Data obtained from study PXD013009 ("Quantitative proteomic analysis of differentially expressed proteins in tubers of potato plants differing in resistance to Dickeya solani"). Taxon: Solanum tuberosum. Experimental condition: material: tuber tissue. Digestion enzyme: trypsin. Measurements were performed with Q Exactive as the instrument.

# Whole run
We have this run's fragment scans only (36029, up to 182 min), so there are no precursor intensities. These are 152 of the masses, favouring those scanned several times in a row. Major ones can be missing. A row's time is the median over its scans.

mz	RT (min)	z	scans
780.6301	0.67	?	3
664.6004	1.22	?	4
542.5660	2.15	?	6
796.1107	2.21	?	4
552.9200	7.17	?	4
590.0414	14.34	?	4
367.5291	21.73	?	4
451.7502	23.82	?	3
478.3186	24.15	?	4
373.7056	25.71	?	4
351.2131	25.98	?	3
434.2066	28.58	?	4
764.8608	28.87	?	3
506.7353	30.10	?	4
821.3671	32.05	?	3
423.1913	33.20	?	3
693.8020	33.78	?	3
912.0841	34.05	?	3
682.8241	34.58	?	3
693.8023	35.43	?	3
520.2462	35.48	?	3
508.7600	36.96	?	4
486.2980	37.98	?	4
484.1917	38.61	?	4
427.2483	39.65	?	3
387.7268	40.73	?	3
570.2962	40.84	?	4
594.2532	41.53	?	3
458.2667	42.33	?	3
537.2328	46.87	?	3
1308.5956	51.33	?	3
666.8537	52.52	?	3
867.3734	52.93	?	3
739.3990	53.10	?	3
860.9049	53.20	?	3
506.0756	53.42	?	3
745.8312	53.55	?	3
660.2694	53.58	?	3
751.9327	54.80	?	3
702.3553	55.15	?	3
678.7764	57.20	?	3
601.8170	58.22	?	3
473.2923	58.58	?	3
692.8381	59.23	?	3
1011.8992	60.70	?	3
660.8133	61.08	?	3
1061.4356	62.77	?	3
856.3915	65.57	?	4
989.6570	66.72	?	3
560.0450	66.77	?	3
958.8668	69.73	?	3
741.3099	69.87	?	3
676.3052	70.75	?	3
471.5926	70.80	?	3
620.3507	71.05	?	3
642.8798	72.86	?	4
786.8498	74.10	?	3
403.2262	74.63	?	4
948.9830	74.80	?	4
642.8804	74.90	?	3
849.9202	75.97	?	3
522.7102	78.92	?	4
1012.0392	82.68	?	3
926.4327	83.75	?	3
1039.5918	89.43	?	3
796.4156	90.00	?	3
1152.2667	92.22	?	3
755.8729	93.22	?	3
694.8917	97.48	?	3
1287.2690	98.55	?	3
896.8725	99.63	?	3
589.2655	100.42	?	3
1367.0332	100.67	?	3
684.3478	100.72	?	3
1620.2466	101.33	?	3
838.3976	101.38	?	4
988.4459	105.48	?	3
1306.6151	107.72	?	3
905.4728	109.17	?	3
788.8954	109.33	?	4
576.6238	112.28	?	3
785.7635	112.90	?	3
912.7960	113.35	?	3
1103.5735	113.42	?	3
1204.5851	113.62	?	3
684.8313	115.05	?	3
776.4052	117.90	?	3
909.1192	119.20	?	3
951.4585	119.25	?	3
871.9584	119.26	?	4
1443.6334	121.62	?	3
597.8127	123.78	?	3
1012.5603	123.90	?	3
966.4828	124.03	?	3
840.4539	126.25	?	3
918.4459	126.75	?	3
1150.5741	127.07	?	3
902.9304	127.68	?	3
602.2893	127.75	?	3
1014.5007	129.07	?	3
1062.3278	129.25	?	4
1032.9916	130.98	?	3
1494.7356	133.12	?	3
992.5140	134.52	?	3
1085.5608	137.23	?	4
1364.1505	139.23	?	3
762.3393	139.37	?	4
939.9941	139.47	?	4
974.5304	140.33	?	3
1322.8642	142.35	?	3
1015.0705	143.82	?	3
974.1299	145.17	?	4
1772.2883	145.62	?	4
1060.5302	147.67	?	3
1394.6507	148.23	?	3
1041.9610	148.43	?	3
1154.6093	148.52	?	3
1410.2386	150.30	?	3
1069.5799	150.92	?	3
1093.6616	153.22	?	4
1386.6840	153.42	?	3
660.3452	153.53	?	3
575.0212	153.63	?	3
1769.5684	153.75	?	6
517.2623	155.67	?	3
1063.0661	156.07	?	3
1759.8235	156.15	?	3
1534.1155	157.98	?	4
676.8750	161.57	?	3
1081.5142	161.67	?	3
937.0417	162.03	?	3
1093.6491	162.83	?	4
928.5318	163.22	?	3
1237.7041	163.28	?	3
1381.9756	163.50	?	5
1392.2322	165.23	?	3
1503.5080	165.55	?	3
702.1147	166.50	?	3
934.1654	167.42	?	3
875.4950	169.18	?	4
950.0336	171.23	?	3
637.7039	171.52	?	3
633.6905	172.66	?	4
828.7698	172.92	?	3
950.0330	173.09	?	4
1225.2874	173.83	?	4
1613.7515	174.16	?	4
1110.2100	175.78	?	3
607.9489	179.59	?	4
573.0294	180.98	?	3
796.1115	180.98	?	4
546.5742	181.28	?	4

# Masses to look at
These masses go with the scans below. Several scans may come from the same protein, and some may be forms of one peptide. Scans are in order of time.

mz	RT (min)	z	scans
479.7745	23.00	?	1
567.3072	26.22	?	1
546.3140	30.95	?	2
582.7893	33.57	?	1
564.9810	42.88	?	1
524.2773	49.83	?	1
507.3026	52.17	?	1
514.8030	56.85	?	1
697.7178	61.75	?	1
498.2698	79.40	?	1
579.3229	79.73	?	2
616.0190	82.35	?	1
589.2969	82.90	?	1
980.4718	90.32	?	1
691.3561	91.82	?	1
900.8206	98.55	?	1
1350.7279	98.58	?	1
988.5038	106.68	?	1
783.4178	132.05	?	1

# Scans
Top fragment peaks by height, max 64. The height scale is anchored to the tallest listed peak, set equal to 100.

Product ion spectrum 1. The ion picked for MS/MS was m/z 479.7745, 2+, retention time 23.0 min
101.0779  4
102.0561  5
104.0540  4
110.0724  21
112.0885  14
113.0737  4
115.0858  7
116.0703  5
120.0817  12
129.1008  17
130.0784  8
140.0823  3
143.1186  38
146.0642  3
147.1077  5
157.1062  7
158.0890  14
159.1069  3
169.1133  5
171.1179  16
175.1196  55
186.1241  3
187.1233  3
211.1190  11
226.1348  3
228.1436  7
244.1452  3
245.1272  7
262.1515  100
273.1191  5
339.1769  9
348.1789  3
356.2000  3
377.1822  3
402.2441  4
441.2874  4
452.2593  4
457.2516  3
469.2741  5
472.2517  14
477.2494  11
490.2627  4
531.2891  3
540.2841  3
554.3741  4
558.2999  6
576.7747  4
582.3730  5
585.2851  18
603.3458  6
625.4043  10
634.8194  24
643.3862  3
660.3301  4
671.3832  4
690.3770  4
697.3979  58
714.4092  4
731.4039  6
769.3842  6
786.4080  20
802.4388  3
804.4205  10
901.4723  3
Match: ARQIIDSR
Estimated confidence: 0.99
Protein: phosphopyruvate hydratase (KY290_018741, A0ABQ7VH67)
Labelled peaks:
101.0779  4 (?)
102.0561  5 (?)
104.0540  4 (?)
110.0724  21 (?)
112.0885  14 (R-NH3 immonium)
113.0737  4 (?)
115.0858  7 (?)
116.0703  5 (?)
120.0817  12 (?)
129.1008  17 (?)
130.0784  8 (?)
140.0823  3 (?)
143.1186  38 (?)
146.0642  3 (?)
147.1077  5 (?)
157.1062  7 (?)
158.0890  14 (?)
159.1069  3 (?)
169.1133  5 (?)
171.1179  16 (?)
175.1196  55 (y1)
186.1241  3 (?)
187.1233  3 (?)
211.1190  11 (b2-NH3)
226.1348  3 (?)
228.1436  7 (b2)
244.1452  3 (?)
245.1272  7 (y2-NH3)
262.1515  100 (y2)
273.1191  5 (?)
339.1769  9 (b3-NH3)
348.1789  3 (?)
356.2000  3 (b3)
377.1822  3 (y3)
402.2441  4 (?)
441.2874  4 (?)
452.2593  4 (b4-NH3)
457.2516  3 (?)
469.2741  5 (?)
472.2517  14 (y4-H2O)
477.2494  11 (?)
490.2627  4 (y4)
531.2891  3 (?)
540.2841  3 (?)
554.3741  4 (a5)
558.2999  6 (?)
576.7747  4 (?)
582.3730  5 (b5)
585.2851  18 (?)
603.3458  6 (y5)
625.4043  10 (?)
634.8194  24 (?)
643.3862  3 (?)
660.3301  4 (?)
671.3832  4 (?)
690.3770  4 (?)
697.3979  58 (b6)
714.4092  4 (?)
731.4039  6 (y6)
769.3842  6 (?)
786.4080  20 (?)
802.4388  3 (?)
804.4205  10 (?)
901.4723  3 (?)

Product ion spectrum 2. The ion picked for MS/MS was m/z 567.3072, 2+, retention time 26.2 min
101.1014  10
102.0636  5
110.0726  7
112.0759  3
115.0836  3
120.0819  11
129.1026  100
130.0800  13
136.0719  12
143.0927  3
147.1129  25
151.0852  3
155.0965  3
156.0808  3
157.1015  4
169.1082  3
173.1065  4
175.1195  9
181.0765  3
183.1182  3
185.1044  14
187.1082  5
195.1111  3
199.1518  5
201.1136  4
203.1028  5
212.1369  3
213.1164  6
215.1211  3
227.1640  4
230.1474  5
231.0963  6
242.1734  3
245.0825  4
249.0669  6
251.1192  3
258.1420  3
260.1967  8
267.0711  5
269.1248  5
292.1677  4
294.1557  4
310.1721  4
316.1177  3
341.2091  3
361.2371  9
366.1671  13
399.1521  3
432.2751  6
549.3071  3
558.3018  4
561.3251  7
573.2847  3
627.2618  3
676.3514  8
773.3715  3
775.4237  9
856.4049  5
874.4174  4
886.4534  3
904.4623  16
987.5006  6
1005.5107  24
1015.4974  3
Match: KTEVDEATLK
Estimated confidence: 0.99
Protein: Proton pump interactor 1 (KY290_032241, A0ABQ7UCQ2)
Labelled peaks:
101.1014  10 (?)
102.0636  5 (?)
110.0726  7 (?)
112.0759  3 (?)
115.0836  3 (?)
120.0819  11 (?)
129.1026  100 (y1-H2O)
130.0800  13 (?)
136.0719  12 (?)
143.0927  3 (?)
147.1129  25 (y1)
151.0852  3 (?)
155.0965  3 (?)
156.0808  3 (?)
157.1015  4 (?)
169.1082  3 (?)
173.1065  4 (?)
175.1195  9 (?)
181.0765  3 (?)
183.1182  3 (?)
185.1044  14 (?)
187.1082  5 (?)
195.1111  3 (?)
199.1518  5 (?)
201.1136  4 (?)
203.1028  5 (?)
212.1369  3 (b2-H2O)
213.1164  6 (?)
215.1211  3 (?)
227.1640  4 (?)
230.1474  5 (b2)
231.0963  6 (?)
242.1734  3 (?)
245.0825  4 (?)
249.0669  6 (?)
251.1192  3 (?)
258.1420  3 (?)
260.1967  8 (y2)
267.0711  5 (?)
269.1248  5 (?)
292.1677  4 (?)
294.1557  4 (?)
310.1721  4 (?)
316.1177  3 (?)
341.2091  3 (?)
361.2371  9 (?)
366.1671  13 (?)
399.1521  3 (?)
432.2751  6 (?)
549.3071  3 (?)
558.3018  4 (prec-H2O++)
561.3251  7 (y5)
573.2847  3 (b5)
627.2618  3 (?)
676.3514  8 (y6)
773.3715  3 (b7)
775.4237  9 (y7)
856.4049  5 (b8-H2O)
874.4174  4 (b8)
886.4534  3 (y8-H2O)
904.4623  16 (y8)
987.5006  6 (b9)
1005.5107  24 (y9)
1015.4974  3 (?)

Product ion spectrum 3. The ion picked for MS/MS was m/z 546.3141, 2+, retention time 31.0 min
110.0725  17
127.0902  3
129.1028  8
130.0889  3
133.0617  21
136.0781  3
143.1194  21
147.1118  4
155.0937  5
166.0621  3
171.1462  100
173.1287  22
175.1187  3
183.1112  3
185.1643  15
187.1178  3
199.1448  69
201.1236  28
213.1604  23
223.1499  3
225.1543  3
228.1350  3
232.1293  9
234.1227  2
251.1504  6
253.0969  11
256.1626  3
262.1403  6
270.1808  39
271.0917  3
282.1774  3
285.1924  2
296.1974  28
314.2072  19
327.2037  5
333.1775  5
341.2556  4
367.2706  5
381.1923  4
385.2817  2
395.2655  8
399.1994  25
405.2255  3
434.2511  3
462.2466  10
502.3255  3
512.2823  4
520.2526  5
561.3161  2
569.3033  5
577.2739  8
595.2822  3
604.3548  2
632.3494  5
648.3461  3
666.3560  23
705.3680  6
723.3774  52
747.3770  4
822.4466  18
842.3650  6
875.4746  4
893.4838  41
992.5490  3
Match: VVAVGPGLHDK
Estimated confidence: 0.99
Protein: Protein groES (M1C5I8)
Labelled peaks:
110.0725  17 (H immonium)
127.0902  3 (?)
129.1028  8 (y1-H2O)
130.0889  3 (?)
133.0617  21 (?)
136.0781  3 (?)
143.1194  21 (?)
147.1118  4 (y1)
155.0937  5 (?)
166.0621  3 (?)
171.1462  100 (a2)
173.1287  22 (?)
175.1187  3 (?)
183.1112  3 (?)
185.1643  15 (?)
187.1178  3 (?)
199.1448  69 (b2)
201.1236  28 (?)
213.1604  23 (?)
223.1499  3 (?)
225.1543  3 (?)
228.1350  3 (AVG internal)
232.1293  9 (?)
234.1227  2 (?)
251.1504  6 (LH internal)
253.0969  11 (?)
256.1626  3 (?)
262.1403  6 (y2)
270.1808  39 (b3)
271.0917  3 (?)
282.1774  3 (?)
285.1924  2 (?)
296.1974  28 (?)
314.2072  19 (?)
327.2037  5 (VAVG internal)
333.1775  5 (?)
341.2556  4 (?)
367.2706  5 (?)
381.1923  4 (?)
385.2817  2 (?)
395.2655  8 (?)
399.1994  25 (y3)
405.2255  3 (PGLH internal)
434.2511  3 (?)
462.2466  10 (?)
502.3255  3 (?)
512.2823  4 (y4)
520.2526  5 (PGLHD internal)
561.3161  2 (?)
569.3033  5 (y5)
577.2739  8 (?)
595.2822  3 (?)
604.3548  2 (?)
632.3494  5 (?)
648.3461  3 (y6-H2O)
666.3560  23 (y6)
705.3680  6 (y7-H2O)
723.3774  52 (y7)
747.3770  4 (?)
822.4466  18 (y8)
842.3650  6 (?)
875.4746  4 (y9-H2O)
893.4838  41 (y9)
992.5490  3 (y10)

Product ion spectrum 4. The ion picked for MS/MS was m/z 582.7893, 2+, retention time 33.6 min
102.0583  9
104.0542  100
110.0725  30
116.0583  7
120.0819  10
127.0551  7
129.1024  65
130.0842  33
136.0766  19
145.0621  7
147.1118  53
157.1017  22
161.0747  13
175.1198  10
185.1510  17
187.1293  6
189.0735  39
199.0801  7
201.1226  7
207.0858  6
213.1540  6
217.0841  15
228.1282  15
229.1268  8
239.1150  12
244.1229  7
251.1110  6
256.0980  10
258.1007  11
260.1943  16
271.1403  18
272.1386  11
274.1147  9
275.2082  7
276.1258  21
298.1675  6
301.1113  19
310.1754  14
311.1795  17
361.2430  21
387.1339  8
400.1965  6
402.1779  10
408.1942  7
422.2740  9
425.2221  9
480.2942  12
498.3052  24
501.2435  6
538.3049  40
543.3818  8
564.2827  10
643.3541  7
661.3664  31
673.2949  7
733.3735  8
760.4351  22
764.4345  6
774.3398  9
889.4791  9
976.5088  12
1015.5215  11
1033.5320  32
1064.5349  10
Match: MGSEVYHTLK
Estimated confidence: 0.99
Protein: phosphopyruvate hydratase (KY290_018741, A0ABQ7VH67)
Labelled peaks:
102.0583  9 (?)
104.0542  100 (M immonium)
110.0725  30 (H immonium)
116.0583  7 (?)
120.0819  10 (?)
127.0551  7 (?)
129.1024  65 (y1-H2O)
130.0842  33 (y1-NH3)
136.0766  19 (Y immonium)
145.0621  7 (GS internal)
147.1118  53 (y1)
157.1017  22 (?)
161.0747  13 (a2)
175.1198  10 (?)
185.1510  17 (?)
187.1293  6 (?)
189.0735  39 (?)
199.0801  7 (?)
201.1226  7 (?)
207.0858  6 (?)
213.1540  6 (?)
217.0841  15 (?)
228.1282  15 (?)
229.1268  8 (?)
239.1150  12 (HT internal)
244.1229  7 (?)
251.1110  6 (?)
256.0980  10 (?)
258.1007  11 (?)
260.1943  16 (y2)
271.1403  18 (?)
272.1386  11 (?)
274.1147  9 (?)
275.2082  7 (?)
276.1258  21 (?)
298.1675  6 (?)
301.1113  19 (?)
310.1754  14 (?)
311.1795  17 (?)
361.2430  21 (y3)
387.1339  8 (b4-H2O)
400.1965  6 (VYH internal)
402.1779  10 (YHT internal)
408.1942  7 (?)
422.2740  9 (?)
425.2221  9 (?)
480.2942  12 (y4-H2O)
498.3052  24 (y4)
501.2435  6 (VYHT internal)
538.3049  40 (?)
543.3818  8 (?)
564.2827  10 (?)
643.3541  7 (y5-H2O)
661.3664  31 (y5)
673.2949  7 (?)
733.3735  8 (?)
760.4351  22 (y6)
764.4345  6 (?)
774.3398  9 (?)
889.4791  9 (y7)
976.5088  12 (y8)
1015.5215  11 (y9-H2O)
1033.5320  32 (y9)
1064.5349  10 (?)

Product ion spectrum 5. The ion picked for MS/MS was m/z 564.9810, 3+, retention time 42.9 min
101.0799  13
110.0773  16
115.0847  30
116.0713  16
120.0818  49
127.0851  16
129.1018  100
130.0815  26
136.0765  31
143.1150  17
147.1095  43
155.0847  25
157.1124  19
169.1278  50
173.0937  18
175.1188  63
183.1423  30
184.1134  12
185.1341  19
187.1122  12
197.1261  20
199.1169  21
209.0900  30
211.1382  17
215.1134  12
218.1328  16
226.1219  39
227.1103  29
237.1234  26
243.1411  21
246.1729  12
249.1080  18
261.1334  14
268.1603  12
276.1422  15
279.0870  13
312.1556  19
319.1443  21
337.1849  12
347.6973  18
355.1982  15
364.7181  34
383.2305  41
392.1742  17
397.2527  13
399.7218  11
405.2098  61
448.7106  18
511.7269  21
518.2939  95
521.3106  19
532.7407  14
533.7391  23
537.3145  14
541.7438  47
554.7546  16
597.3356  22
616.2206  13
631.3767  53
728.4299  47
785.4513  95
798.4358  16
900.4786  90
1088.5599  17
Match: NKKPEPVDGPLLTER
Estimated confidence: 0.99
Protein: ABC transporter domain-containing protein (KY290_011848, A0ABQ7W1U7)
Labelled peaks:
101.0799  13 (?)
110.0773  16 (?)
115.0847  30 (?)
116.0713  16 (?)
120.0818  49 (?)
127.0851  16 (?)
129.1018  100 (?)
130.0815  26 (?)
136.0765  31 (?)
143.1150  17 (?)
147.1095  43 (?)
155.0847  25 (?)
157.1124  19 (?)
169.1278  50 (?)
173.0937  18 (?)
175.1188  63 (y1)
183.1423  30 (?)
184.1134  12 (?)
185.1341  19 (?)
187.1122  12 (?)
197.1261  20 (?)
199.1169  21 (?)
209.0900  30 (?)
211.1382  17 (?)
215.1134  12 (?)
218.1328  16 (?)
226.1219  39 (?)
227.1103  29 (?)
237.1234  26 (?)
243.1411  21 (?)
246.1729  12 (?)
249.1080  18 (?)
261.1334  14 (?)
268.1603  12 (?)
276.1422  15 (?)
279.0870  13 (?)
312.1556  19 (PVD internal)
319.1443  21 (?)
337.1849  12 (KPE-H2O internal)
347.6973  18 (b6++)
355.1982  15 (KPE internal)
364.7181  34 (y6++)
383.2305  41 (?)
392.1742  17 (?)
397.2527  13 (?)
399.7218  11 (?)
405.2098  61 (y3)
448.7106  18 (?)
511.7269  21 (?)
518.2939  95 (y4)
521.3106  19 (?)
532.7407  14 (?)
533.7391  23 (?)
537.3145  14 (?)
541.7438  47 (?)
554.7546  16 (?)
597.3356  22 (b5)
616.2206  13 (?)
631.3767  53 (y5)
728.4299  47 (y6)
785.4513  95 (y7)
798.4358  16 (?)
900.4786  90 (y8)
1088.5599  17 (?)

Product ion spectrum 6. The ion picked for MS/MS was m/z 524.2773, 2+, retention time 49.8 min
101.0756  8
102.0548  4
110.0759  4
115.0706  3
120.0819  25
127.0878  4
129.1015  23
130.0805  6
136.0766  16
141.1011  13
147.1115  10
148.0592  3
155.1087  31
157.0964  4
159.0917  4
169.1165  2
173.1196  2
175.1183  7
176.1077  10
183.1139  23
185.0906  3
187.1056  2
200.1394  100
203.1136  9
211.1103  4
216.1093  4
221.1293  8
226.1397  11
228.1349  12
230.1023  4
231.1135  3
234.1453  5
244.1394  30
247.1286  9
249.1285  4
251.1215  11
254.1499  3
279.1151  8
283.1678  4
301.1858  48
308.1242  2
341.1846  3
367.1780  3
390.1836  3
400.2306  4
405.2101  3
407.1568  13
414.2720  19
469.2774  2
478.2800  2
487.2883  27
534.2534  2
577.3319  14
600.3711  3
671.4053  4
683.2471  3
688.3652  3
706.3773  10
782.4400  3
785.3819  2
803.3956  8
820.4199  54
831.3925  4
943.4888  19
Match: NINEYLGPK
Estimated confidence: 0.99
Protein: phosphopyruvate hydratase (KY290_018741, A0ABQ7VH67)
Labelled peaks:
101.0756  8 (?)
102.0548  4 (E immonium)
110.0759  4 (?)
115.0706  3 (?)
120.0819  25 (?)
127.0878  4 (?)
129.1015  23 (y1-H2O)
130.0805  6 (?)
136.0766  16 (Y immonium)
141.1011  13 (?)
147.1115  10 (y1)
148.0592  3 (?)
155.1087  31 (?)
157.0964  4 (?)
159.0917  4 (?)
169.1165  2 (?)
173.1196  2 (?)
175.1183  7 (?)
176.1077  10 (?)
183.1139  23 (?)
185.0906  3 (?)
187.1056  2 (?)
200.1394  100 (a2)
203.1136  9 (?)
211.1103  4 (b2-NH3)
216.1093  4 (?)
221.1293  8 (?)
226.1397  11 (?)
228.1349  12 (b2)
230.1023  4 (?)
231.1135  3 (?)
234.1453  5 (?)
244.1394  30 (?)
247.1286  9 (?)
249.1285  4 (?)
251.1215  11 (?)
254.1499  3 (?)
279.1151  8 (?)
283.1678  4 (?)
301.1858  48 (y3)
308.1242  2 (?)
341.1846  3 (?)
367.1780  3 (?)
390.1836  3 (?)
400.2306  4 (?)
405.2101  3 (?)
407.1568  13 (NEY internal)
414.2720  19 (y4)
469.2774  2 (?)
478.2800  2 (?)
487.2883  27 (?)
534.2534  2 (?)
577.3319  14 (y5)
600.3711  3 (?)
671.4053  4 (?)
683.2471  3 (?)
688.3652  3 (y6-H2O)
706.3773  10 (y6)
782.4400  3 (?)
785.3819  2 (?)
803.3956  8 (y7-NH3)
820.4199  54 (y7)
831.3925  4 (?)
943.4888  19 (?)

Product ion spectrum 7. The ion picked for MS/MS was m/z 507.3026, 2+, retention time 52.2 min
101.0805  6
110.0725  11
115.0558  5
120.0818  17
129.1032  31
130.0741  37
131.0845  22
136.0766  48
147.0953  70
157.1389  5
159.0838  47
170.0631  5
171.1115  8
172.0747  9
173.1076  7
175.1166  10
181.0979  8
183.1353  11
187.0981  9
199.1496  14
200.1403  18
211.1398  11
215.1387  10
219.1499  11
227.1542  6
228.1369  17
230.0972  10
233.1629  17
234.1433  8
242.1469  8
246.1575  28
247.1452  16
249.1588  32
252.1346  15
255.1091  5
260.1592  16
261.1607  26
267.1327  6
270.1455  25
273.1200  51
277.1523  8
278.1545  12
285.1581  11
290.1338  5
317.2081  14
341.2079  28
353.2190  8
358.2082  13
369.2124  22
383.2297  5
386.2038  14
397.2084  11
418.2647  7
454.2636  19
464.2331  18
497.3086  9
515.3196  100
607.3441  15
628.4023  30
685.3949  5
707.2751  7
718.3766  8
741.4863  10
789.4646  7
Match: TGNLIPTAVK
Estimated confidence: 0.90
Protein: Protein groES (M1C5I8)
Labelled peaks:
101.0805  6 (?)
110.0725  11 (?)
115.0558  5 (?)
120.0818  17 (?)
129.1032  31 (y1-H2O)
130.0741  37 (?)
131.0845  22 (?)
136.0766  48 (?)
147.0953  70 (?)
157.1389  5 (?)
159.0838  47 (?)
170.0631  5 (?)
171.1115  8 (?)
172.0747  9 (?)
173.1076  7 (?)
175.1166  10 (?)
181.0979  8 (?)
183.1353  11 (?)
187.0981  9 (?)
199.1496  14 (?)
200.1403  18 (?)
211.1398  11 (?)
215.1387  10 (?)
219.1499  11 (?)
227.1542  6 (?)
228.1369  17 (?)
230.0972  10 (?)
233.1629  17 (?)
234.1433  8 (?)
242.1469  8 (?)
246.1575  28 (?)
247.1452  16 (?)
249.1588  32 (y5-H2O++)
252.1346  15 (PTA-H2O internal)
255.1091  5 (b3-H2O)
260.1592  16 (?)
261.1607  26 (?)
267.1327  6 (?)
270.1455  25 (PTA internal)
273.1200  51 (b3)
277.1523  8 (?)
278.1545  12 (?)
285.1581  11 (GNL internal)
290.1338  5 (?)
317.2081  14 (?)
341.2079  28 (?)
353.2190  8 (?)
358.2082  13 (a4)
369.2124  22 (PTAV internal)
383.2297  5 (IPTA internal)
386.2038  14 (b4)
397.2084  11 (?)
418.2647  7 (y4)
454.2636  19 (?)
464.2331  18 (?)
497.3086  9 (y5-H2O)
515.3196  100 (y5)
607.3441  15 (?)
628.4023  30 (y6)
685.3949  5 (?)
707.2751  7 (?)
718.3766  8 (?)
741.4863  10 (y7)
789.4646  7 (?)

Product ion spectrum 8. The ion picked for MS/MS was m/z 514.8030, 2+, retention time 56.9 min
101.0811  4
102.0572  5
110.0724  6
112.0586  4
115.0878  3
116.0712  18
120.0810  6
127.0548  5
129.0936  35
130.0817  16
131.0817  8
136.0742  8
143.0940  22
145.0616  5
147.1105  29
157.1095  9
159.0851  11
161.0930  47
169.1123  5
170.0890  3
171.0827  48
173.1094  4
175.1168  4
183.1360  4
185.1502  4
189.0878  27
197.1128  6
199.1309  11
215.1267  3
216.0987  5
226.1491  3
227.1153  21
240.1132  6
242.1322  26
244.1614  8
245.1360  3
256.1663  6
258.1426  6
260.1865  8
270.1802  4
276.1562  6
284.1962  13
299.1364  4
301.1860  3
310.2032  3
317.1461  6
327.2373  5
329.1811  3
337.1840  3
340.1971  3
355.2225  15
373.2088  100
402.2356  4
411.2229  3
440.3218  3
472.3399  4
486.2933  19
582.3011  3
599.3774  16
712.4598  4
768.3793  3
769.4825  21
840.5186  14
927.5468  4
Match: TSAGILLPEK
Estimated confidence: 0.99
Protein: Protein groES (M1C5I8)
Labelled peaks:
101.0811  4 (?)
102.0572  5 (?)
110.0724  6 (?)
112.0586  4 (?)
115.0878  3 (?)
116.0712  18 (?)
120.0810  6 (?)
127.0548  5 (?)
129.0936  35 (?)
130.0817  16 (?)
131.0817  8 (?)
136.0742  8 (?)
143.0940  22 (?)
145.0616  5 (?)
147.1105  29 (y1)
157.1095  9 (?)
159.0851  11 (?)
161.0930  47 (a2)
169.1123  5 (?)
170.0890  3 (?)
171.0827  48 (?)
173.1094  4 (?)
175.1168  4 (?)
183.1360  4 (?)
185.1502  4 (?)
189.0878  27 (b2)
197.1128  6 (?)
199.1309  11 (?)
215.1267  3 (?)
216.0987  5 (SAG internal)
226.1491  3 (?)
227.1153  21 (?)
240.1132  6 (?)
242.1322  26 (?)
244.1614  8 (?)
245.1360  3 (?)
256.1663  6 (?)
258.1426  6 (y2-H2O)
260.1865  8 (?)
270.1802  4 (?)
276.1562  6 (y2)
284.1962  13 (GIL internal)
299.1364  4 (b4-H2O)
301.1860  3 (?)
310.2032  3 (?)
317.1461  6 (b4)
327.2373  5 (?)
329.1811  3 (SAGI internal)
337.1840  3 (?)
340.1971  3 (?)
355.2225  15 (?)
373.2088  100 (y3)
402.2356  4 (?)
411.2229  3 (?)
440.3218  3 (?)
472.3399  4 (?)
486.2933  19 (y4)
582.3011  3 (?)
599.3774  16 (y5)
712.4598  4 (y6)
768.3793  3 (?)
769.4825  21 (y7)
840.5186  14 (y8)
927.5468  4 (y9)

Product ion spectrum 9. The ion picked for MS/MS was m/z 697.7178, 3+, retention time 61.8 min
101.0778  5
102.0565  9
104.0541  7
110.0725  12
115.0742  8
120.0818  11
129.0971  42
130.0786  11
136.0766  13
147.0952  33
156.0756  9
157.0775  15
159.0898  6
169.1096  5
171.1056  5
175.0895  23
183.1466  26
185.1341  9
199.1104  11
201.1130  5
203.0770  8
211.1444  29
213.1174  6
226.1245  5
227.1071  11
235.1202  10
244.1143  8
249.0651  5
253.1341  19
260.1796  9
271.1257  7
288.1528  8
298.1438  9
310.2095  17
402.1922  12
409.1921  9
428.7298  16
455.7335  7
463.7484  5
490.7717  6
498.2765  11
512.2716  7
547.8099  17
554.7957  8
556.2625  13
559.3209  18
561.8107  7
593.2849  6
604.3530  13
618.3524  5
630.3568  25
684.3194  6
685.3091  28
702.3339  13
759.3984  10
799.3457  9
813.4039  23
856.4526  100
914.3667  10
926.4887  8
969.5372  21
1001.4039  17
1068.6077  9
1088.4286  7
Match: MRNPGEKPLVLPEAPTVSR
Estimated confidence: 0.99
Protein: Proton pump interactor 1 (KY290_032241, A0ABQ7UCQ2)
Labelled peaks:
101.0778  5 (?)
102.0565  9 (E immonium)
104.0541  7 (M immonium)
110.0725  12 (?)
115.0742  8 (?)
120.0818  11 (?)
129.0971  42 (?)
130.0786  11 (?)
136.0766  13 (?)
147.0952  33 (?)
156.0756  9 (?)
157.0775  15 (?)
159.0898  6 (?)
169.1096  5 (?)
171.1056  5 (?)
175.0895  23 (?)
183.1466  26 (?)
185.1341  9 (?)
199.1104  11 (?)
201.1130  5 (?)
203.0770  8 (?)
211.1444  29 (?)
213.1174  6 (?)
226.1245  5 (?)
227.1071  11 (?)
235.1202  10 (?)
244.1143  8 (?)
249.0651  5 (?)
253.1341  19 (?)
260.1796  9 (?)
271.1257  7 (b2-NH3)
288.1528  8 (b2)
298.1438  9 (?)
310.2095  17 (?)
402.1922  12 (b3)
409.1921  9 (?)
428.7298  16 (y8++)
455.7335  7 (b8++)
463.7484  5 (?)
490.7717  6 (?)
498.2765  11 (?)
512.2716  7 (b9++)
547.8099  17 (?)
554.7957  8 (?)
556.2625  13 (b5)
559.3209  18 (y5)
561.8107  7 (b10++)
593.2849  6 (?)
604.3530  13 (?)
618.3524  5 (b11++)
630.3568  25 (y6)
684.3194  6 (?)
685.3091  28 (b6)
702.3339  13 (?)
759.3984  10 (y7)
799.3457  9 (?)
813.4039  23 (b7)
856.4526  100 (y8)
914.3667  10 (?)
926.4887  8 (?)
969.5372  21 (y9)
1001.4039  17 (?)
1068.6077  9 (y10)
1088.4286  7 (?)

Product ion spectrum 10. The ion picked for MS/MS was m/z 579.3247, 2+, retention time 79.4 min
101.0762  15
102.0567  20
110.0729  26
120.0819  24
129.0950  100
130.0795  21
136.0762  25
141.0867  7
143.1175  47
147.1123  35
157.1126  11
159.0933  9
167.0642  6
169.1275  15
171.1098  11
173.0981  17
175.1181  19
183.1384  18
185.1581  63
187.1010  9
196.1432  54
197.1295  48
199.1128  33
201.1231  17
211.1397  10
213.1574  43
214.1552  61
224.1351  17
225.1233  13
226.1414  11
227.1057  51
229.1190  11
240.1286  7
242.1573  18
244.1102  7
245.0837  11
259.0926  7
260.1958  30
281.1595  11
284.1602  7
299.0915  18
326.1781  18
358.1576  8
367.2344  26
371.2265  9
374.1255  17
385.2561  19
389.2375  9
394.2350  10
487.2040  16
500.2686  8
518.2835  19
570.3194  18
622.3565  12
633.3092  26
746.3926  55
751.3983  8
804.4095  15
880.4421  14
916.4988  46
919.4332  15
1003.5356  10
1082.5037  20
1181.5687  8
Match: QIGILDEELK
Estimated confidence: 0.99
Protein: Proton pump interactor 1 (KY290_032241, A0ABQ7UCQ2)
Labelled peaks:
101.0762  15 (?)
102.0567  20 (?)
110.0729  26 (?)
120.0819  24 (?)
129.0950  100 (?)
130.0795  21 (?)
136.0762  25 (?)
141.0867  7 (?)
143.1175  47 (?)
147.1123  35 (y1)
157.1126  11 (?)
159.0933  9 (?)
167.0642  6 (?)
169.1275  15 (?)
171.1098  11 (?)
173.0981  17 (?)
175.1181  19 (?)
183.1384  18 (?)
185.1581  63 (?)
187.1010  9 (?)
196.1432  54 (?)
197.1295  48 (?)
199.1128  33 (?)
201.1231  17 (?)
211.1397  10 (?)
213.1574  43 (?)
214.1552  61 (a2)
224.1351  17 (b2-H2O)
225.1233  13 (b2-NH3)
226.1414  11 (?)
227.1057  51 (?)
229.1190  11 (?)
240.1286  7 (?)
242.1573  18 (?)
244.1102  7 (?)
245.0837  11 (?)
259.0926  7 (?)
260.1958  30 (y2)
281.1595  11 (b3-H2O)
284.1602  7 (?)
299.0915  18 (?)
326.1781  18 (?)
358.1576  8 (LDE internal)
367.2344  26 (?)
371.2265  9 (y3-H2O)
374.1255  17 (?)
385.2561  19 (?)
389.2375  9 (y3)
394.2350  10 (?)
487.2040  16 (LDEE internal)
500.2686  8 (y4-H2O)
518.2835  19 (y4)
570.3194  18 (prec-H2O++)
622.3565  12 (b6-H2O)
633.3092  26 (y5)
746.3926  55 (y6)
751.3983  8 (b7-H2O)
804.4095  15 (?)
880.4421  14 (b8-H2O)
916.4988  46 (y8)
919.4332  15 (?)
1003.5356  10 (?)
1082.5037  20 (?)
1181.5687  8 (?)

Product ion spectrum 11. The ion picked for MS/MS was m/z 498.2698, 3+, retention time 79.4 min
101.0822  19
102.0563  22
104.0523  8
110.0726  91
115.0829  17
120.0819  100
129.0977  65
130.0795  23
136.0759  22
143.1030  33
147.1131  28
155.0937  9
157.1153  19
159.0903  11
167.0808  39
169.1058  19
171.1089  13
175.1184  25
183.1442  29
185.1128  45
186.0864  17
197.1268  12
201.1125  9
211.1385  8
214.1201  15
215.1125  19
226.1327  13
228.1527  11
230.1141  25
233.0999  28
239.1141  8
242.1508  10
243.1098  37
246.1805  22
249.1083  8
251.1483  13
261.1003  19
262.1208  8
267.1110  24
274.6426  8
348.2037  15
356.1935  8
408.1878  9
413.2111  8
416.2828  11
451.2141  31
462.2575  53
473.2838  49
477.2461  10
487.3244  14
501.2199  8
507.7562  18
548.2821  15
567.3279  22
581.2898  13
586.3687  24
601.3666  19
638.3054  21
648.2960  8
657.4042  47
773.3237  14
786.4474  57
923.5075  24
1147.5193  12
Match: EMVPLHEALGQLR
Estimated confidence: 0.99
Protein: Proton pump interactor 1 (KY290_032241, A0ABQ7UCQ2)
Labelled peaks:
101.0822  19 (?)
102.0563  22 (a1)
104.0523  8 (M immonium)
110.0726  91 (H immonium)
115.0829  17 (?)
120.0819  100 (?)
129.0977  65 (?)
130.0795  23 (?)
136.0759  22 (?)
143.1030  33 (?)
147.1131  28 (?)
155.0937  9 (?)
157.1153  19 (?)
159.0903  11 (?)
167.0808  39 (?)
169.1058  19 (?)
171.1089  13 (?)
175.1184  25 (y1)
183.1442  29 (?)
185.1128  45 (?)
186.0864  17 (?)
197.1268  12 (?)
201.1125  9 (?)
211.1385  8 (?)
214.1201  15 (?)
215.1125  19 (?)
226.1327  13 (?)
228.1527  11 (?)
230.1141  25 (?)
233.0999  28 (?)
239.1141  8 (?)
242.1508  10 (ALG internal)
243.1098  37 (?)
246.1805  22 (?)
249.1083  8 (?)
251.1483  13 (?)
261.1003  19 (?)
262.1208  8 (?)
267.1110  24 (?)
274.6426  8 (?)
348.2037  15 (PLH internal)
356.1935  8 (?)
408.1878  9 (?)
413.2111  8 (?)
416.2828  11 (?)
451.2141  31 (?)
462.2575  53 (y8++)
473.2838  49 (y4)
477.2461  10 (PLHE internal)
487.3244  14 (?)
501.2199  8 (?)
507.7562  18 (?)
548.2821  15 (PLHEA internal)
567.3279  22 (y10++)
581.2898  13 (?)
586.3687  24 (y5)
601.3666  19 (?)
638.3054  21 (?)
648.2960  8 (?)
657.4042  47 (y6)
773.3237  14 (?)
786.4474  57 (y7)
923.5075  24 (y8)
1147.5193  12 (?)

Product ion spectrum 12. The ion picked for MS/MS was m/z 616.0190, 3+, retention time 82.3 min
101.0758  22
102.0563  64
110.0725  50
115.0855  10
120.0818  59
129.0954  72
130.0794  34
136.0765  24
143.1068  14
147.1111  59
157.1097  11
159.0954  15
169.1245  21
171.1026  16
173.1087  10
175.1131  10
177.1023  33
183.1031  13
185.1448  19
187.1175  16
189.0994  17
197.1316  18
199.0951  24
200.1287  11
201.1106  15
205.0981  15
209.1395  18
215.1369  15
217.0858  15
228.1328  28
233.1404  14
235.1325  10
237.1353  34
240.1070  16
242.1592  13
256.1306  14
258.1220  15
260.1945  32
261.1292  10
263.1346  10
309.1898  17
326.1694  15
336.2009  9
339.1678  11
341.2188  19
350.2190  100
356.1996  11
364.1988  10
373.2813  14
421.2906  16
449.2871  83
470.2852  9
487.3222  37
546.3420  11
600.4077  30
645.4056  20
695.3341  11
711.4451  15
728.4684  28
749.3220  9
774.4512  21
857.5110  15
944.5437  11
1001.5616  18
Match: LVHVPVEAGSEQINLLK
Estimated confidence: 0.99
Protein: Proton pump interactor 1 (KY290_032241, A0ABQ7UCQ2)
Labelled peaks:
101.0758  22 (?)
102.0563  64 (E immonium)
110.0725  50 (H immonium)
115.0855  10 (?)
120.0818  59 (?)
129.0954  72 (?)
130.0794  34 (?)
136.0765  24 (?)
143.1068  14 (?)
147.1111  59 (y1)
157.1097  11 (?)
159.0954  15 (?)
169.1245  21 (?)
171.1026  16 (?)
173.1087  10 (?)
175.1131  10 (?)
177.1023  33 (?)
183.1031  13 (?)
185.1448  19 (?)
187.1175  16 (?)
189.0994  17 (?)
197.1316  18 (?)
199.0951  24 (?)
200.1287  11 (?)
201.1106  15 (?)
205.0981  15 (?)
209.1395  18 (?)
215.1369  15 (?)
217.0858  15 (?)
228.1328  28 (?)
233.1404  14 (?)
235.1325  10 (?)
237.1353  34 (?)
240.1070  16 (?)
242.1592  13 (?)
256.1306  14 (?)
258.1220  15 (?)
260.1945  32 (y2)
261.1292  10 (?)
263.1346  10 (?)
309.1898  17 (?)
326.1694  15 (PVE internal)
336.2009  9 (VHV internal)
339.1678  11 (?)
341.2188  19 (INL internal)
350.2190  100 (b3)
356.1996  11 (?)
364.1988  10 (?)
373.2813  14 (y3)
421.2906  16 (a4)
449.2871  83 (b4)
470.2852  9 (?)
487.3222  37 (y4)
546.3420  11 (b5)
600.4077  30 (y5)
645.4056  20 (b6)
695.3341  11 (?)
711.4451  15 (y6-NH3)
728.4684  28 (y6)
749.3220  9 (?)
774.4512  21 (b7)
857.5110  15 (y7)
944.5437  11 (y8)
1001.5616  18 (y9)

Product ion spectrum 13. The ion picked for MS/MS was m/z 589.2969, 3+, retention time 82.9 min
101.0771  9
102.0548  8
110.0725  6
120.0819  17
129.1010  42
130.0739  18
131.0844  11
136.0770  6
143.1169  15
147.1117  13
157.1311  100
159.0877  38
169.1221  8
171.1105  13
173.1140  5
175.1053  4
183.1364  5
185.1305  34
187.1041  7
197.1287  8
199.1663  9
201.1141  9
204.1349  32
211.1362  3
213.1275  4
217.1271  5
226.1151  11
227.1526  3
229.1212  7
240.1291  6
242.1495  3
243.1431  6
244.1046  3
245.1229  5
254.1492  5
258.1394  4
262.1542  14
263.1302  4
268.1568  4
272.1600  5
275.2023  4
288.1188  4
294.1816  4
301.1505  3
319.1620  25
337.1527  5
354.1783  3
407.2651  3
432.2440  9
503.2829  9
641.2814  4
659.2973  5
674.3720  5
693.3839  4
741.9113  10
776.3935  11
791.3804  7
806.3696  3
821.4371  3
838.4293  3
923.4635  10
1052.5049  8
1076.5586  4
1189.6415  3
Match: ALSAENKEFWSAIDGK
Estimated confidence: 0.99
Protein: Proton pump interactor 1 (KY290_032241, A0ABQ7UCQ2)
Labelled peaks:
101.0771  9 (?)
102.0548  8 (E immonium)
110.0725  6 (?)
120.0819  17 (F immonium)
129.1010  42 (y1-H2O)
130.0739  18 (?)
131.0844  11 (?)
136.0770  6 (?)
143.1169  15 (?)
147.1117  13 (y1)
157.1311  100 (a2)
159.0877  38 (?)
169.1221  8 (?)
171.1105  13 (?)
173.1140  5 (?)
175.1053  4 (?)
183.1364  5 (?)
185.1305  34 (b2)
187.1041  7 (y2-NH3)
197.1287  8 (?)
199.1663  9 (?)
201.1141  9 (?)
204.1349  32 (y2)
211.1362  3 (?)
213.1275  4 (?)
217.1271  5 (?)
226.1151  11 (?)
227.1526  3 (?)
229.1212  7 (?)
240.1291  6 (?)
242.1495  3 (?)
243.1431  6 (y5-H2O++)
244.1046  3 (?)
245.1229  5 (?)
254.1492  5 (b3-H2O)
258.1394  4 (?)
262.1542  14 (?)
263.1302  4 (?)
268.1568  4 (?)
272.1600  5 (b3)
275.2023  4 (?)
288.1188  4 (SAE internal)
294.1816  4 (?)
301.1505  3 (y3-H2O)
319.1620  25 (y3)
337.1527  5 (?)
354.1783  3 (?)
407.2651  3 (?)
432.2440  9 (y4)
503.2829  9 (y5)
641.2814  4 (?)
659.2973  5 (?)
674.3720  5 (?)
693.3839  4 (?)
741.9113  10 (?)
776.3935  11 (y7)
791.3804  7 (y14++)
806.3696  3 (?)
821.4371  3 (?)
838.4293  3 (?)
923.4635  10 (y8)
1052.5049  8 (y9)
1076.5586  4 (?)
1189.6415  3 (?)

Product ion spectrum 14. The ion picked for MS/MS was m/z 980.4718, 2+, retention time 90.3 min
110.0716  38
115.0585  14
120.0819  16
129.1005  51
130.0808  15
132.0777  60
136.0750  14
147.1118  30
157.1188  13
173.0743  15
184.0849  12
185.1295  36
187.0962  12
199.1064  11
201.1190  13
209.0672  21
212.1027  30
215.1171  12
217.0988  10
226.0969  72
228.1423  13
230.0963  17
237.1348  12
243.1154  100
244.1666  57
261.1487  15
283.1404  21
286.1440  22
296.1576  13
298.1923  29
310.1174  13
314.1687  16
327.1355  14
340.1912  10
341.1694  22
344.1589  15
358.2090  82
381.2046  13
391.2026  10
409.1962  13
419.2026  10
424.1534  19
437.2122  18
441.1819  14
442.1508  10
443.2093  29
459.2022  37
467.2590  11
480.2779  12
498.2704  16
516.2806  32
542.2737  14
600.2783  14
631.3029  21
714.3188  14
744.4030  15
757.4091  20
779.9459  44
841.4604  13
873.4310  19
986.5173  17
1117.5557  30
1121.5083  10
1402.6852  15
Match: NQTDVDAVMLEIDGTPNK
Estimated confidence: 0.99
Protein: phosphopyruvate hydratase (KY290_018741, A0ABQ7VH67)
Labelled peaks:
110.0716  38 (?)
115.0585  14 (?)
120.0819  16 (?)
129.1005  51 (?)
130.0808  15 (?)
132.0777  60 (?)
136.0750  14 (?)
147.1118  30 (y1)
157.1188  13 (?)
173.0743  15 (?)
184.0849  12 (?)
185.1295  36 (?)
187.0962  12 (?)
199.1064  11 (?)
201.1190  13 (?)
209.0672  21 (?)
212.1027  30 (?)
215.1171  12 (a2)
217.0988  10 (?)
226.0969  72 (?)
228.1423  13 (?)
230.0963  17 (?)
237.1348  12 (?)
243.1154  100 (?)
244.1666  57 (?)
261.1487  15 (?)
283.1404  21 (?)
286.1440  22 (?)
296.1576  13 (?)
298.1923  29 (?)
310.1174  13 (?)
314.1687  16 (?)
327.1355  14 (b3-NH3)
340.1912  10 (?)
341.1694  22 (?)
344.1589  15 (b3)
358.2090  82 (y3)
381.2046  13 (?)
391.2026  10 (?)
409.1962  13 (?)
419.2026  10 (?)
424.1534  19 (?)
437.2122  18 (?)
441.1819  14 (?)
442.1508  10 (b4-NH3)
443.2093  29 (?)
459.2022  37 (?)
467.2590  11 (?)
480.2779  12 (?)
498.2704  16 (y5-H2O)
516.2806  32 (y5)
542.2737  14 (?)
600.2783  14 (?)
631.3029  21 (y6)
714.3188  14 (?)
744.4030  15 (y7)
757.4091  20 (?)
779.9459  44 (?)
841.4604  13 (?)
873.4310  19 (y8)
986.5173  17 (y9)
1117.5557  30 (y10)
1121.5083  10 (?)
1402.6852  15 (y13)

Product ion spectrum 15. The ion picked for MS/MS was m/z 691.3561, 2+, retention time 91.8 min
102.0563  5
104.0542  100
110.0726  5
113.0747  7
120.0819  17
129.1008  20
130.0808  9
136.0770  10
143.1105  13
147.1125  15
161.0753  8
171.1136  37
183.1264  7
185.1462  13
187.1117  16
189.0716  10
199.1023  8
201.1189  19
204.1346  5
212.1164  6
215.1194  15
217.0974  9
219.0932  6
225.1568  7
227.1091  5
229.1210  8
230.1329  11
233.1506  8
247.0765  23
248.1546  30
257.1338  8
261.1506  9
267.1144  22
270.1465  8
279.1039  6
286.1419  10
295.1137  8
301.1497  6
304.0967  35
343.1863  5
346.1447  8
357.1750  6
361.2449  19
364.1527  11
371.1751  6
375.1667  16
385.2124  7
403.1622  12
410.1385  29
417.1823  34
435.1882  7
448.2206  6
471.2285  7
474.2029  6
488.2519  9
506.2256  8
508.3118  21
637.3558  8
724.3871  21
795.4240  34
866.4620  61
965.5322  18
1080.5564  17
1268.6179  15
Match: IGMDVAASEFLTK
Estimated confidence: 0.99
Protein: phosphopyruvate hydratase (KY290_018741, A0ABQ7VH67)
Labelled peaks:
102.0563  5 (E immonium)
104.0542  100 (M immonium)
110.0726  5 (?)
113.0747  7 (?)
120.0819  17 (F immonium)
129.1008  20 (y1-H2O)
130.0808  9 (?)
136.0770  10 (?)
143.1105  13 (?)
147.1125  15 (y1)
161.0753  8 (?)
171.1136  37 (b2)
183.1264  7 (?)
185.1462  13 (?)
187.1117  16 (?)
189.0716  10 (?)
199.1023  8 (?)
201.1189  19 (?)
204.1346  5 (?)
212.1164  6 (?)
215.1194  15 (?)
217.0974  9 (?)
219.0932  6 (?)
225.1568  7 (?)
227.1091  5 (?)
229.1210  8 (?)
230.1329  11 (?)
233.1506  8 (?)
247.0765  23 (MD internal)
248.1546  30 (?)
257.1338  8 (?)
261.1506  9 (?)
267.1144  22 (?)
270.1465  8 (?)
279.1039  6 (?)
286.1419  10 (DVA internal)
295.1137  8 (?)
301.1497  6 (?)
304.0967  35 (GMD internal)
343.1863  5 (?)
346.1447  8 (MDV internal)
357.1750  6 (DVAA internal)
361.2449  19 (y3)
364.1527  11 (SEF internal)
371.1751  6 (?)
375.1667  16 (?)
385.2124  7 (?)
403.1622  12 (GMDV internal)
410.1385  29 (?)
417.1823  34 (b4)
435.1882  7 (ASEF internal)
448.2206  6 (?)
471.2285  7 (?)
474.2029  6 (?)
488.2519  9 (?)
506.2256  8 (?)
508.3118  21 (y4)
637.3558  8 (y5)
724.3871  21 (y6)
795.4240  34 (y7)
866.4620  61 (y8)
965.5322  18 (y9)
1080.5564  17 (y10)
1268.6179  15 (y12)

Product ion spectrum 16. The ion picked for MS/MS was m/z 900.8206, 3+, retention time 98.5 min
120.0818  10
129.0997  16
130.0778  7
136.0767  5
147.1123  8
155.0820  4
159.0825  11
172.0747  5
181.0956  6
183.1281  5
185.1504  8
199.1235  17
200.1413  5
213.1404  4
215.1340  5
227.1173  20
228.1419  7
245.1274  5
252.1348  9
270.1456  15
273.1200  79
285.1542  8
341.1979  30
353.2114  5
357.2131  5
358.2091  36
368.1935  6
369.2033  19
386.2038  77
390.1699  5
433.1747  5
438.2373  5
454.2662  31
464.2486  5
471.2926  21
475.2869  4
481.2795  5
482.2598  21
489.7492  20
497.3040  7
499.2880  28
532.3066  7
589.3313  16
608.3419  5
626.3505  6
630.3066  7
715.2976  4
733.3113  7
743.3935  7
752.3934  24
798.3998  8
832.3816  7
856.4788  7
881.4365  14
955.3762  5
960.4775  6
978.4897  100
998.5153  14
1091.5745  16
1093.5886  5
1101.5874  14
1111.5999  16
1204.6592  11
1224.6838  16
Match: TGNLIPTAVKEGDTVLLPEYGGTQVK
Estimated confidence: 0.90
Protein: Protein groES (M1C5I8)
Labelled peaks:
120.0818  10 (?)
129.0997  16 (?)
130.0778  7 (?)
136.0767  5 (Y immonium)
147.1123  8 (y1)
155.0820  4 (?)
159.0825  11 (?)
172.0747  5 (?)
181.0956  6 (?)
183.1281  5 (?)
185.1504  8 (?)
199.1235  17 (?)
200.1413  5 (?)
213.1404  4 (?)
215.1340  5 (?)
227.1173  20 (?)
228.1419  7 (?)
245.1274  5 (a3)
252.1348  9 (PTA-H2O internal)
270.1456  15 (PTA internal)
273.1200  79 (b3)
285.1542  8 (GNL internal)
341.1979  30 (?)
353.2114  5 (?)
357.2131  5 (y3-NH3)
358.2091  36 (a4)
368.1935  6 (b4-H2O)
369.2033  19 (?)
386.2038  77 (b4)
390.1699  5 (?)
433.1747  5 (?)
438.2373  5 (?)
454.2662  31 (?)
464.2486  5 (?)
471.2926  21 (a5)
475.2869  4 (y4)
481.2795  5 (b5-H2O)
482.2598  21 (b5-NH3)
489.7492  20 (y9++)
497.3040  7 (?)
499.2880  28 (b5)
532.3066  7 (y5)
589.3313  16 (y6)
608.3419  5 (?)
626.3505  6 (PTAVKE internal)
630.3066  7 (?)
715.2976  4 (?)
733.3113  7 (?)
743.3935  7 (?)
752.3934  24 (y7)
798.3998  8 (?)
832.3816  7 (?)
856.4788  7 (?)
881.4365  14 (y8)
955.3762  5 (?)
960.4775  6 (y9-H2O)
978.4897  100 (y9)
998.5153  14 (?)
1091.5745  16 (y10)
1093.5886  5 (?)
1101.5874  14 (y21++)
1111.5999  16 (?)
1204.6592  11 (y11)
1224.6838  16 (?)

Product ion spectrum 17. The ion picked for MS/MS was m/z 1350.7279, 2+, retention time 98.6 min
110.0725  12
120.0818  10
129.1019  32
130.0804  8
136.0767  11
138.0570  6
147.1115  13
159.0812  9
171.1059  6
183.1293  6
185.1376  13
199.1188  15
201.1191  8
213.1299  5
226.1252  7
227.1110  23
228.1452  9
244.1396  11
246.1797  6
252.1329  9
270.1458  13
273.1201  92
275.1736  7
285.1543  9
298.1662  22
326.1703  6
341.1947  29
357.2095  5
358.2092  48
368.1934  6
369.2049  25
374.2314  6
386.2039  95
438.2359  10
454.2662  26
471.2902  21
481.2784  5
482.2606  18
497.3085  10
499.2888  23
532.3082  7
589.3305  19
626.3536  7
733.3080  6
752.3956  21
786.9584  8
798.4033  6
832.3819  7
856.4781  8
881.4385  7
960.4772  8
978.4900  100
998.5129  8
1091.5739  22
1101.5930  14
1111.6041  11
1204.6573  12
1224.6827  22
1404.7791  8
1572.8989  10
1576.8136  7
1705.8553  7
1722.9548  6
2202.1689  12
Same neutral mass as scan 16, in a different charge state and at about the same time. Shared peaks include scan 16's y5, y6, y7, y8, y9, y10, y11 and y21++.
Match: TGNLIPTAVKEGDTVLLPEYGGTQVK
Estimated confidence: 0.99
Protein: Protein groES (M1C5I8)
Labelled peaks:
110.0725  12 (?)
120.0818  10 (?)
129.1019  32 (y1-H2O)
130.0804  8 (?)
136.0767  11 (Y immonium)
138.0570  6 (?)
147.1115  13 (y1)
159.0812  9 (?)
171.1059  6 (?)
183.1293  6 (?)
185.1376  13 (?)
199.1188  15 (?)
201.1191  8 (?)
213.1299  5 (?)
226.1252  7 (?)
227.1110  23 (?)
228.1452  9 (?)
244.1396  11 (?)
246.1797  6 (y2)
252.1329  9 (PTA-H2O internal)
270.1458  13 (PTA internal)
273.1201  92 (b3)
275.1736  7 (?)
285.1543  9 (GNL internal)
298.1662  22 (?)
326.1703  6 (?)
341.1947  29 (?)
357.2095  5 (y3-NH3)
358.2092  48 (a4)
368.1934  6 (b4-H2O)
369.2049  25 (?)
374.2314  6 (?)
386.2039  95 (b4)
438.2359  10 (?)
454.2662  26 (?)
471.2902  21 (a5)
481.2784  5 (b5-H2O)
482.2606  18 (b5-NH3)
497.3085  10 (PTAVK internal)
499.2888  23 (b5)
532.3082  7 (y5)
589.3305  19 (y6)
626.3536  7 (PTAVKE internal)
733.3080  6 (?)
752.3956  21 (y7)
786.9584  8 (?)
798.4033  6 (?)
832.3819  7 (?)
856.4781  8 (?)
881.4385  7 (y8)
960.4772  8 (y9-H2O)
978.4900  100 (y9)
998.5129  8 (?)
1091.5739  22 (y10)
1101.5930  14 (y21++)
1111.6041  11 (?)
1204.6573  12 (y11)
1224.6827  22 (?)
1404.7791  8 (y13)
1572.8989  10 (?)
1576.8136  7 (y15)
1705.8553  7 (y16)
1722.9548  6 (b17)
2202.1689  12 (y21)

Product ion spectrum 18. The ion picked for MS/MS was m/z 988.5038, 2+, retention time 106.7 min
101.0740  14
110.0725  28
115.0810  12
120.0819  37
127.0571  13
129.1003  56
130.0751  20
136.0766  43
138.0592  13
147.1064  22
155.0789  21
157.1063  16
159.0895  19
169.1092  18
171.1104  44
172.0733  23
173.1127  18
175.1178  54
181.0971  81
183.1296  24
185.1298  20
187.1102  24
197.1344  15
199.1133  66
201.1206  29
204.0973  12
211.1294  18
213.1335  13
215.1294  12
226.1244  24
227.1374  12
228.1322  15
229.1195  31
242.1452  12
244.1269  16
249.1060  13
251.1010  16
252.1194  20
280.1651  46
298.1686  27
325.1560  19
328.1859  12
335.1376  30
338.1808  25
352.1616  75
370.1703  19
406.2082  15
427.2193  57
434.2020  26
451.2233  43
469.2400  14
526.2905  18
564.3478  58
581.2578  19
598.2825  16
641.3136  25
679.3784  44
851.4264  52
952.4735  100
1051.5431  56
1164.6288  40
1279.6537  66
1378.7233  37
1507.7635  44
Match: GNPTVEVDLVTGDDLLYR
Estimated confidence: 0.99
Protein: phosphopyruvate hydratase (KY290_018741, A0ABQ7VH67)
Labelled peaks:
101.0740  14 (?)
110.0725  28 (?)
115.0810  12 (?)
120.0819  37 (?)
127.0571  13 (?)
129.1003  56 (?)
130.0751  20 (?)
136.0766  43 (Y immonium)
138.0592  13 (?)
147.1064  22 (?)
155.0789  21 (?)
157.1063  16 (?)
159.0895  19 (?)
169.1092  18 (?)
171.1104  44 (?)
172.0733  23 (b2)
173.1127  18 (?)
175.1178  54 (y1)
181.0971  81 (?)
183.1296  24 (?)
185.1298  20 (?)
187.1102  24 (?)
197.1344  15 (?)
199.1133  66 (?)
201.1206  29 (?)
204.0973  12 (?)
211.1294  18 (?)
213.1335  13 (?)
215.1294  12 (?)
226.1244  24 (?)
227.1374  12 (?)
228.1322  15 (?)
229.1195  31 (VE internal)
242.1452  12 (?)
244.1269  16 (?)
249.1060  13 (?)
251.1010  16 (?)
252.1194  20 (?)
280.1651  46 (?)
298.1686  27 (?)
325.1560  19 (?)
328.1859  12 (VEV internal)
335.1376  30 (?)
338.1808  25 (y2)
352.1616  75 (b4-H2O)
370.1703  19 (b4)
406.2082  15 (?)
427.2193  57 (PTVE internal)
434.2020  26 (?)
451.2233  43 (?)
469.2400  14 (b5)
526.2905  18 (PTVEV internal)
564.3478  58 (y4)
581.2578  19 (b6-NH3)
598.2825  16 (b6)
641.3136  25 (PTVEVD internal)
679.3784  44 (y5)
851.4264  52 (y7)
952.4735  100 (y8)
1051.5431  56 (y9)
1164.6288  40 (y10)
1279.6537  66 (y11)
1378.7233  37 (y12)
1507.7635  44 (y13)

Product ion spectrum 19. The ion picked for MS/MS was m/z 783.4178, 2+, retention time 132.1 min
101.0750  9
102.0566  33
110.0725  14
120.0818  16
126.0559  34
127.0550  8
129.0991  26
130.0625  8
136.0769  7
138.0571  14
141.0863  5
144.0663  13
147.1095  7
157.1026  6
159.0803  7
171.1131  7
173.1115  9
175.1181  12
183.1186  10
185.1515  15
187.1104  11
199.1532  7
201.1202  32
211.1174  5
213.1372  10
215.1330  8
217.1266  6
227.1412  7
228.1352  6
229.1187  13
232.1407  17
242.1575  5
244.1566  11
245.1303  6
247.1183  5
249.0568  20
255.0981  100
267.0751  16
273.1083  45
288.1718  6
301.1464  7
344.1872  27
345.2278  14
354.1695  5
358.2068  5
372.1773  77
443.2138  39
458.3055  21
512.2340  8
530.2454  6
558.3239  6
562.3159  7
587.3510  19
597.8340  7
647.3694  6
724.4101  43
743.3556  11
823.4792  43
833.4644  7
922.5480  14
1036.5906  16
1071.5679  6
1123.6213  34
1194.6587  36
Match: (ac)-TEVASNVVHEILGR
Estimated confidence: 0.99
Protein: ABC transporter domain-containing protein (KY290_011848, A0ABQ7W1U7)
Labelled peaks:
101.0750  9 (?)
102.0566  33 (E immonium)
110.0725  14 (H immonium)
120.0818  16 (?)
126.0559  34 (?)
127.0550  8 (?)
129.0991  26 (?)
130.0625  8 (?)
136.0769  7 (?)
138.0571  14 (?)
141.0863  5 (?)
144.0663  13 (b1)
147.1095  7 (?)
157.1026  6 (?)
159.0803  7 (?)
171.1131  7 (VA internal)
173.1115  9 (?)
175.1181  12 (y1)
183.1186  10 (?)
185.1515  15 (?)
187.1104  11 (?)
199.1532  7 (?)
201.1202  32 (?)
211.1174  5 (?)
213.1372  10 (?)
215.1330  8 (?)
217.1266  6 (?)
227.1412  7 (?)
228.1352  6 (?)
229.1187  13 (EV internal)
232.1407  17 (y2)
242.1575  5 (?)
244.1566  11 (?)
245.1303  6 (?)
247.1183  5 (?)
249.0568  20 (?)
255.0981  100 (b2-H2O)
267.0751  16 (?)
273.1083  45 (b2)
288.1718  6 (?)
301.1464  7 (?)
344.1872  27 (?)
345.2278  14 (y3)
354.1695  5 (b3-H2O)
358.2068  5 (?)
372.1773  77 (b3)
443.2138  39 (b4)
458.3055  21 (y4)
512.2340  8 (b5-H2O)
530.2454  6 (b5)
558.3239  6 (?)
562.3159  7 (y10++)
587.3510  19 (y5)
597.8340  7 (y11++)
647.3694  6 (y12++)
724.4101  43 (y6)
743.3556  11 (b7)
823.4792  43 (y7)
833.4644  7 (?)
922.5480  14 (y8)
1036.5906  16 (y9)
1071.5679  6 (?)
1123.6213  34 (y10)
1194.6587  36 (y11)

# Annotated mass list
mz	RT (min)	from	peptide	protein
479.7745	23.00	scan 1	ARQIIDSR	phosphopyruvate hydratase (A0ABQ7VH67)
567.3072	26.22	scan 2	KTEVDEATLK	Proton pump interactor 1 (A0ABQ7UCQ2)
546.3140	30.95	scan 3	VVAVGPGLHDK	Protein groES (M1C5I8)
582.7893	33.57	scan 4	MGSEVYHTLK	phosphopyruvate hydratase (A0ABQ7VH67)
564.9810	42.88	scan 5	NKKPEPVDGPLLTER	ABC transporter domain-containing protein (A0ABQ7W1U7)
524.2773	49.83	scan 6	NINEYLGPK	phosphopyruvate hydratase (A0ABQ7VH67)
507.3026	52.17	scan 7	TGNLIPTAVK	Protein groES (M1C5I8)
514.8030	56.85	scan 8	TSAGILLPEK	Protein groES (M1C5I8)
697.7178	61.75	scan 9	MRNPGEKPLVLPEAPTVSR	Proton pump interactor 1 (A0ABQ7UCQ2)
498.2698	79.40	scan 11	EMVPLHEALGQLR	Proton pump interactor 1 (A0ABQ7UCQ2)
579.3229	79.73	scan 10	QIGILDEELK	Proton pump interactor 1 (A0ABQ7UCQ2)
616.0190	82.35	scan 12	LVHVPVEAGSEQINLLK	Proton pump interactor 1 (A0ABQ7UCQ2)
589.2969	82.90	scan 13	ALSAENKEFWSAIDGK	Proton pump interactor 1 (A0ABQ7UCQ2)
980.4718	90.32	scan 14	NQTDVDAVMLEIDGTPNK	phosphopyruvate hydratase (A0ABQ7VH67)
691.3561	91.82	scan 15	IGMDVAASEFLTK	phosphopyruvate hydratase (A0ABQ7VH67)
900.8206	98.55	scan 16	TGNLIPTAVKEGDTVLLPEYGGTQVK	Protein groES (M1C5I8)
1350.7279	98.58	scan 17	TGNLIPTAVKEGDTVLLPEYGGTQVK	Protein groES (M1C5I8)
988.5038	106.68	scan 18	GNPTVEVDLVTGDDLLYR	phosphopyruvate hydratase (A0ABQ7VH67)
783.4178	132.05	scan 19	(ac)-TEVASNVVHEILGR	ABC transporter domain-containing protein (A0ABQ7W1U7)

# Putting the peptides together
- Scans 1, 4, 6, 14, 15 and 18: 6 peptides of phosphopyruvate hydratase (KY290_018741, A0ABQ7VH67). These scans cover residues 65-90, 126-134, 142-159, 240-249 and 298-310 of its 488 residues.
- Scans 2, 9, 10, 11, 12 and 13: 6 peptides of Proton pump interactor 1 (KY290_032241, A0ABQ7UCQ2). These scans cover residues 9-25, 134-149, 152-164, 280-289, 382-400 and 472-481 of its 629 residues.
- Scans 3, 7, 8, 16 and 17: 4 peptides of Protein groES (M1C5I8). These scans cover residues 23-32 and 41-77 of its 103 residues.
- Scans 5 and 19: 2 peptides of ABC transporter domain-containing protein (KY290_011848, A0ABQ7W1U7). These scans cover residues 2-15 and 110-124 of its 716 residues.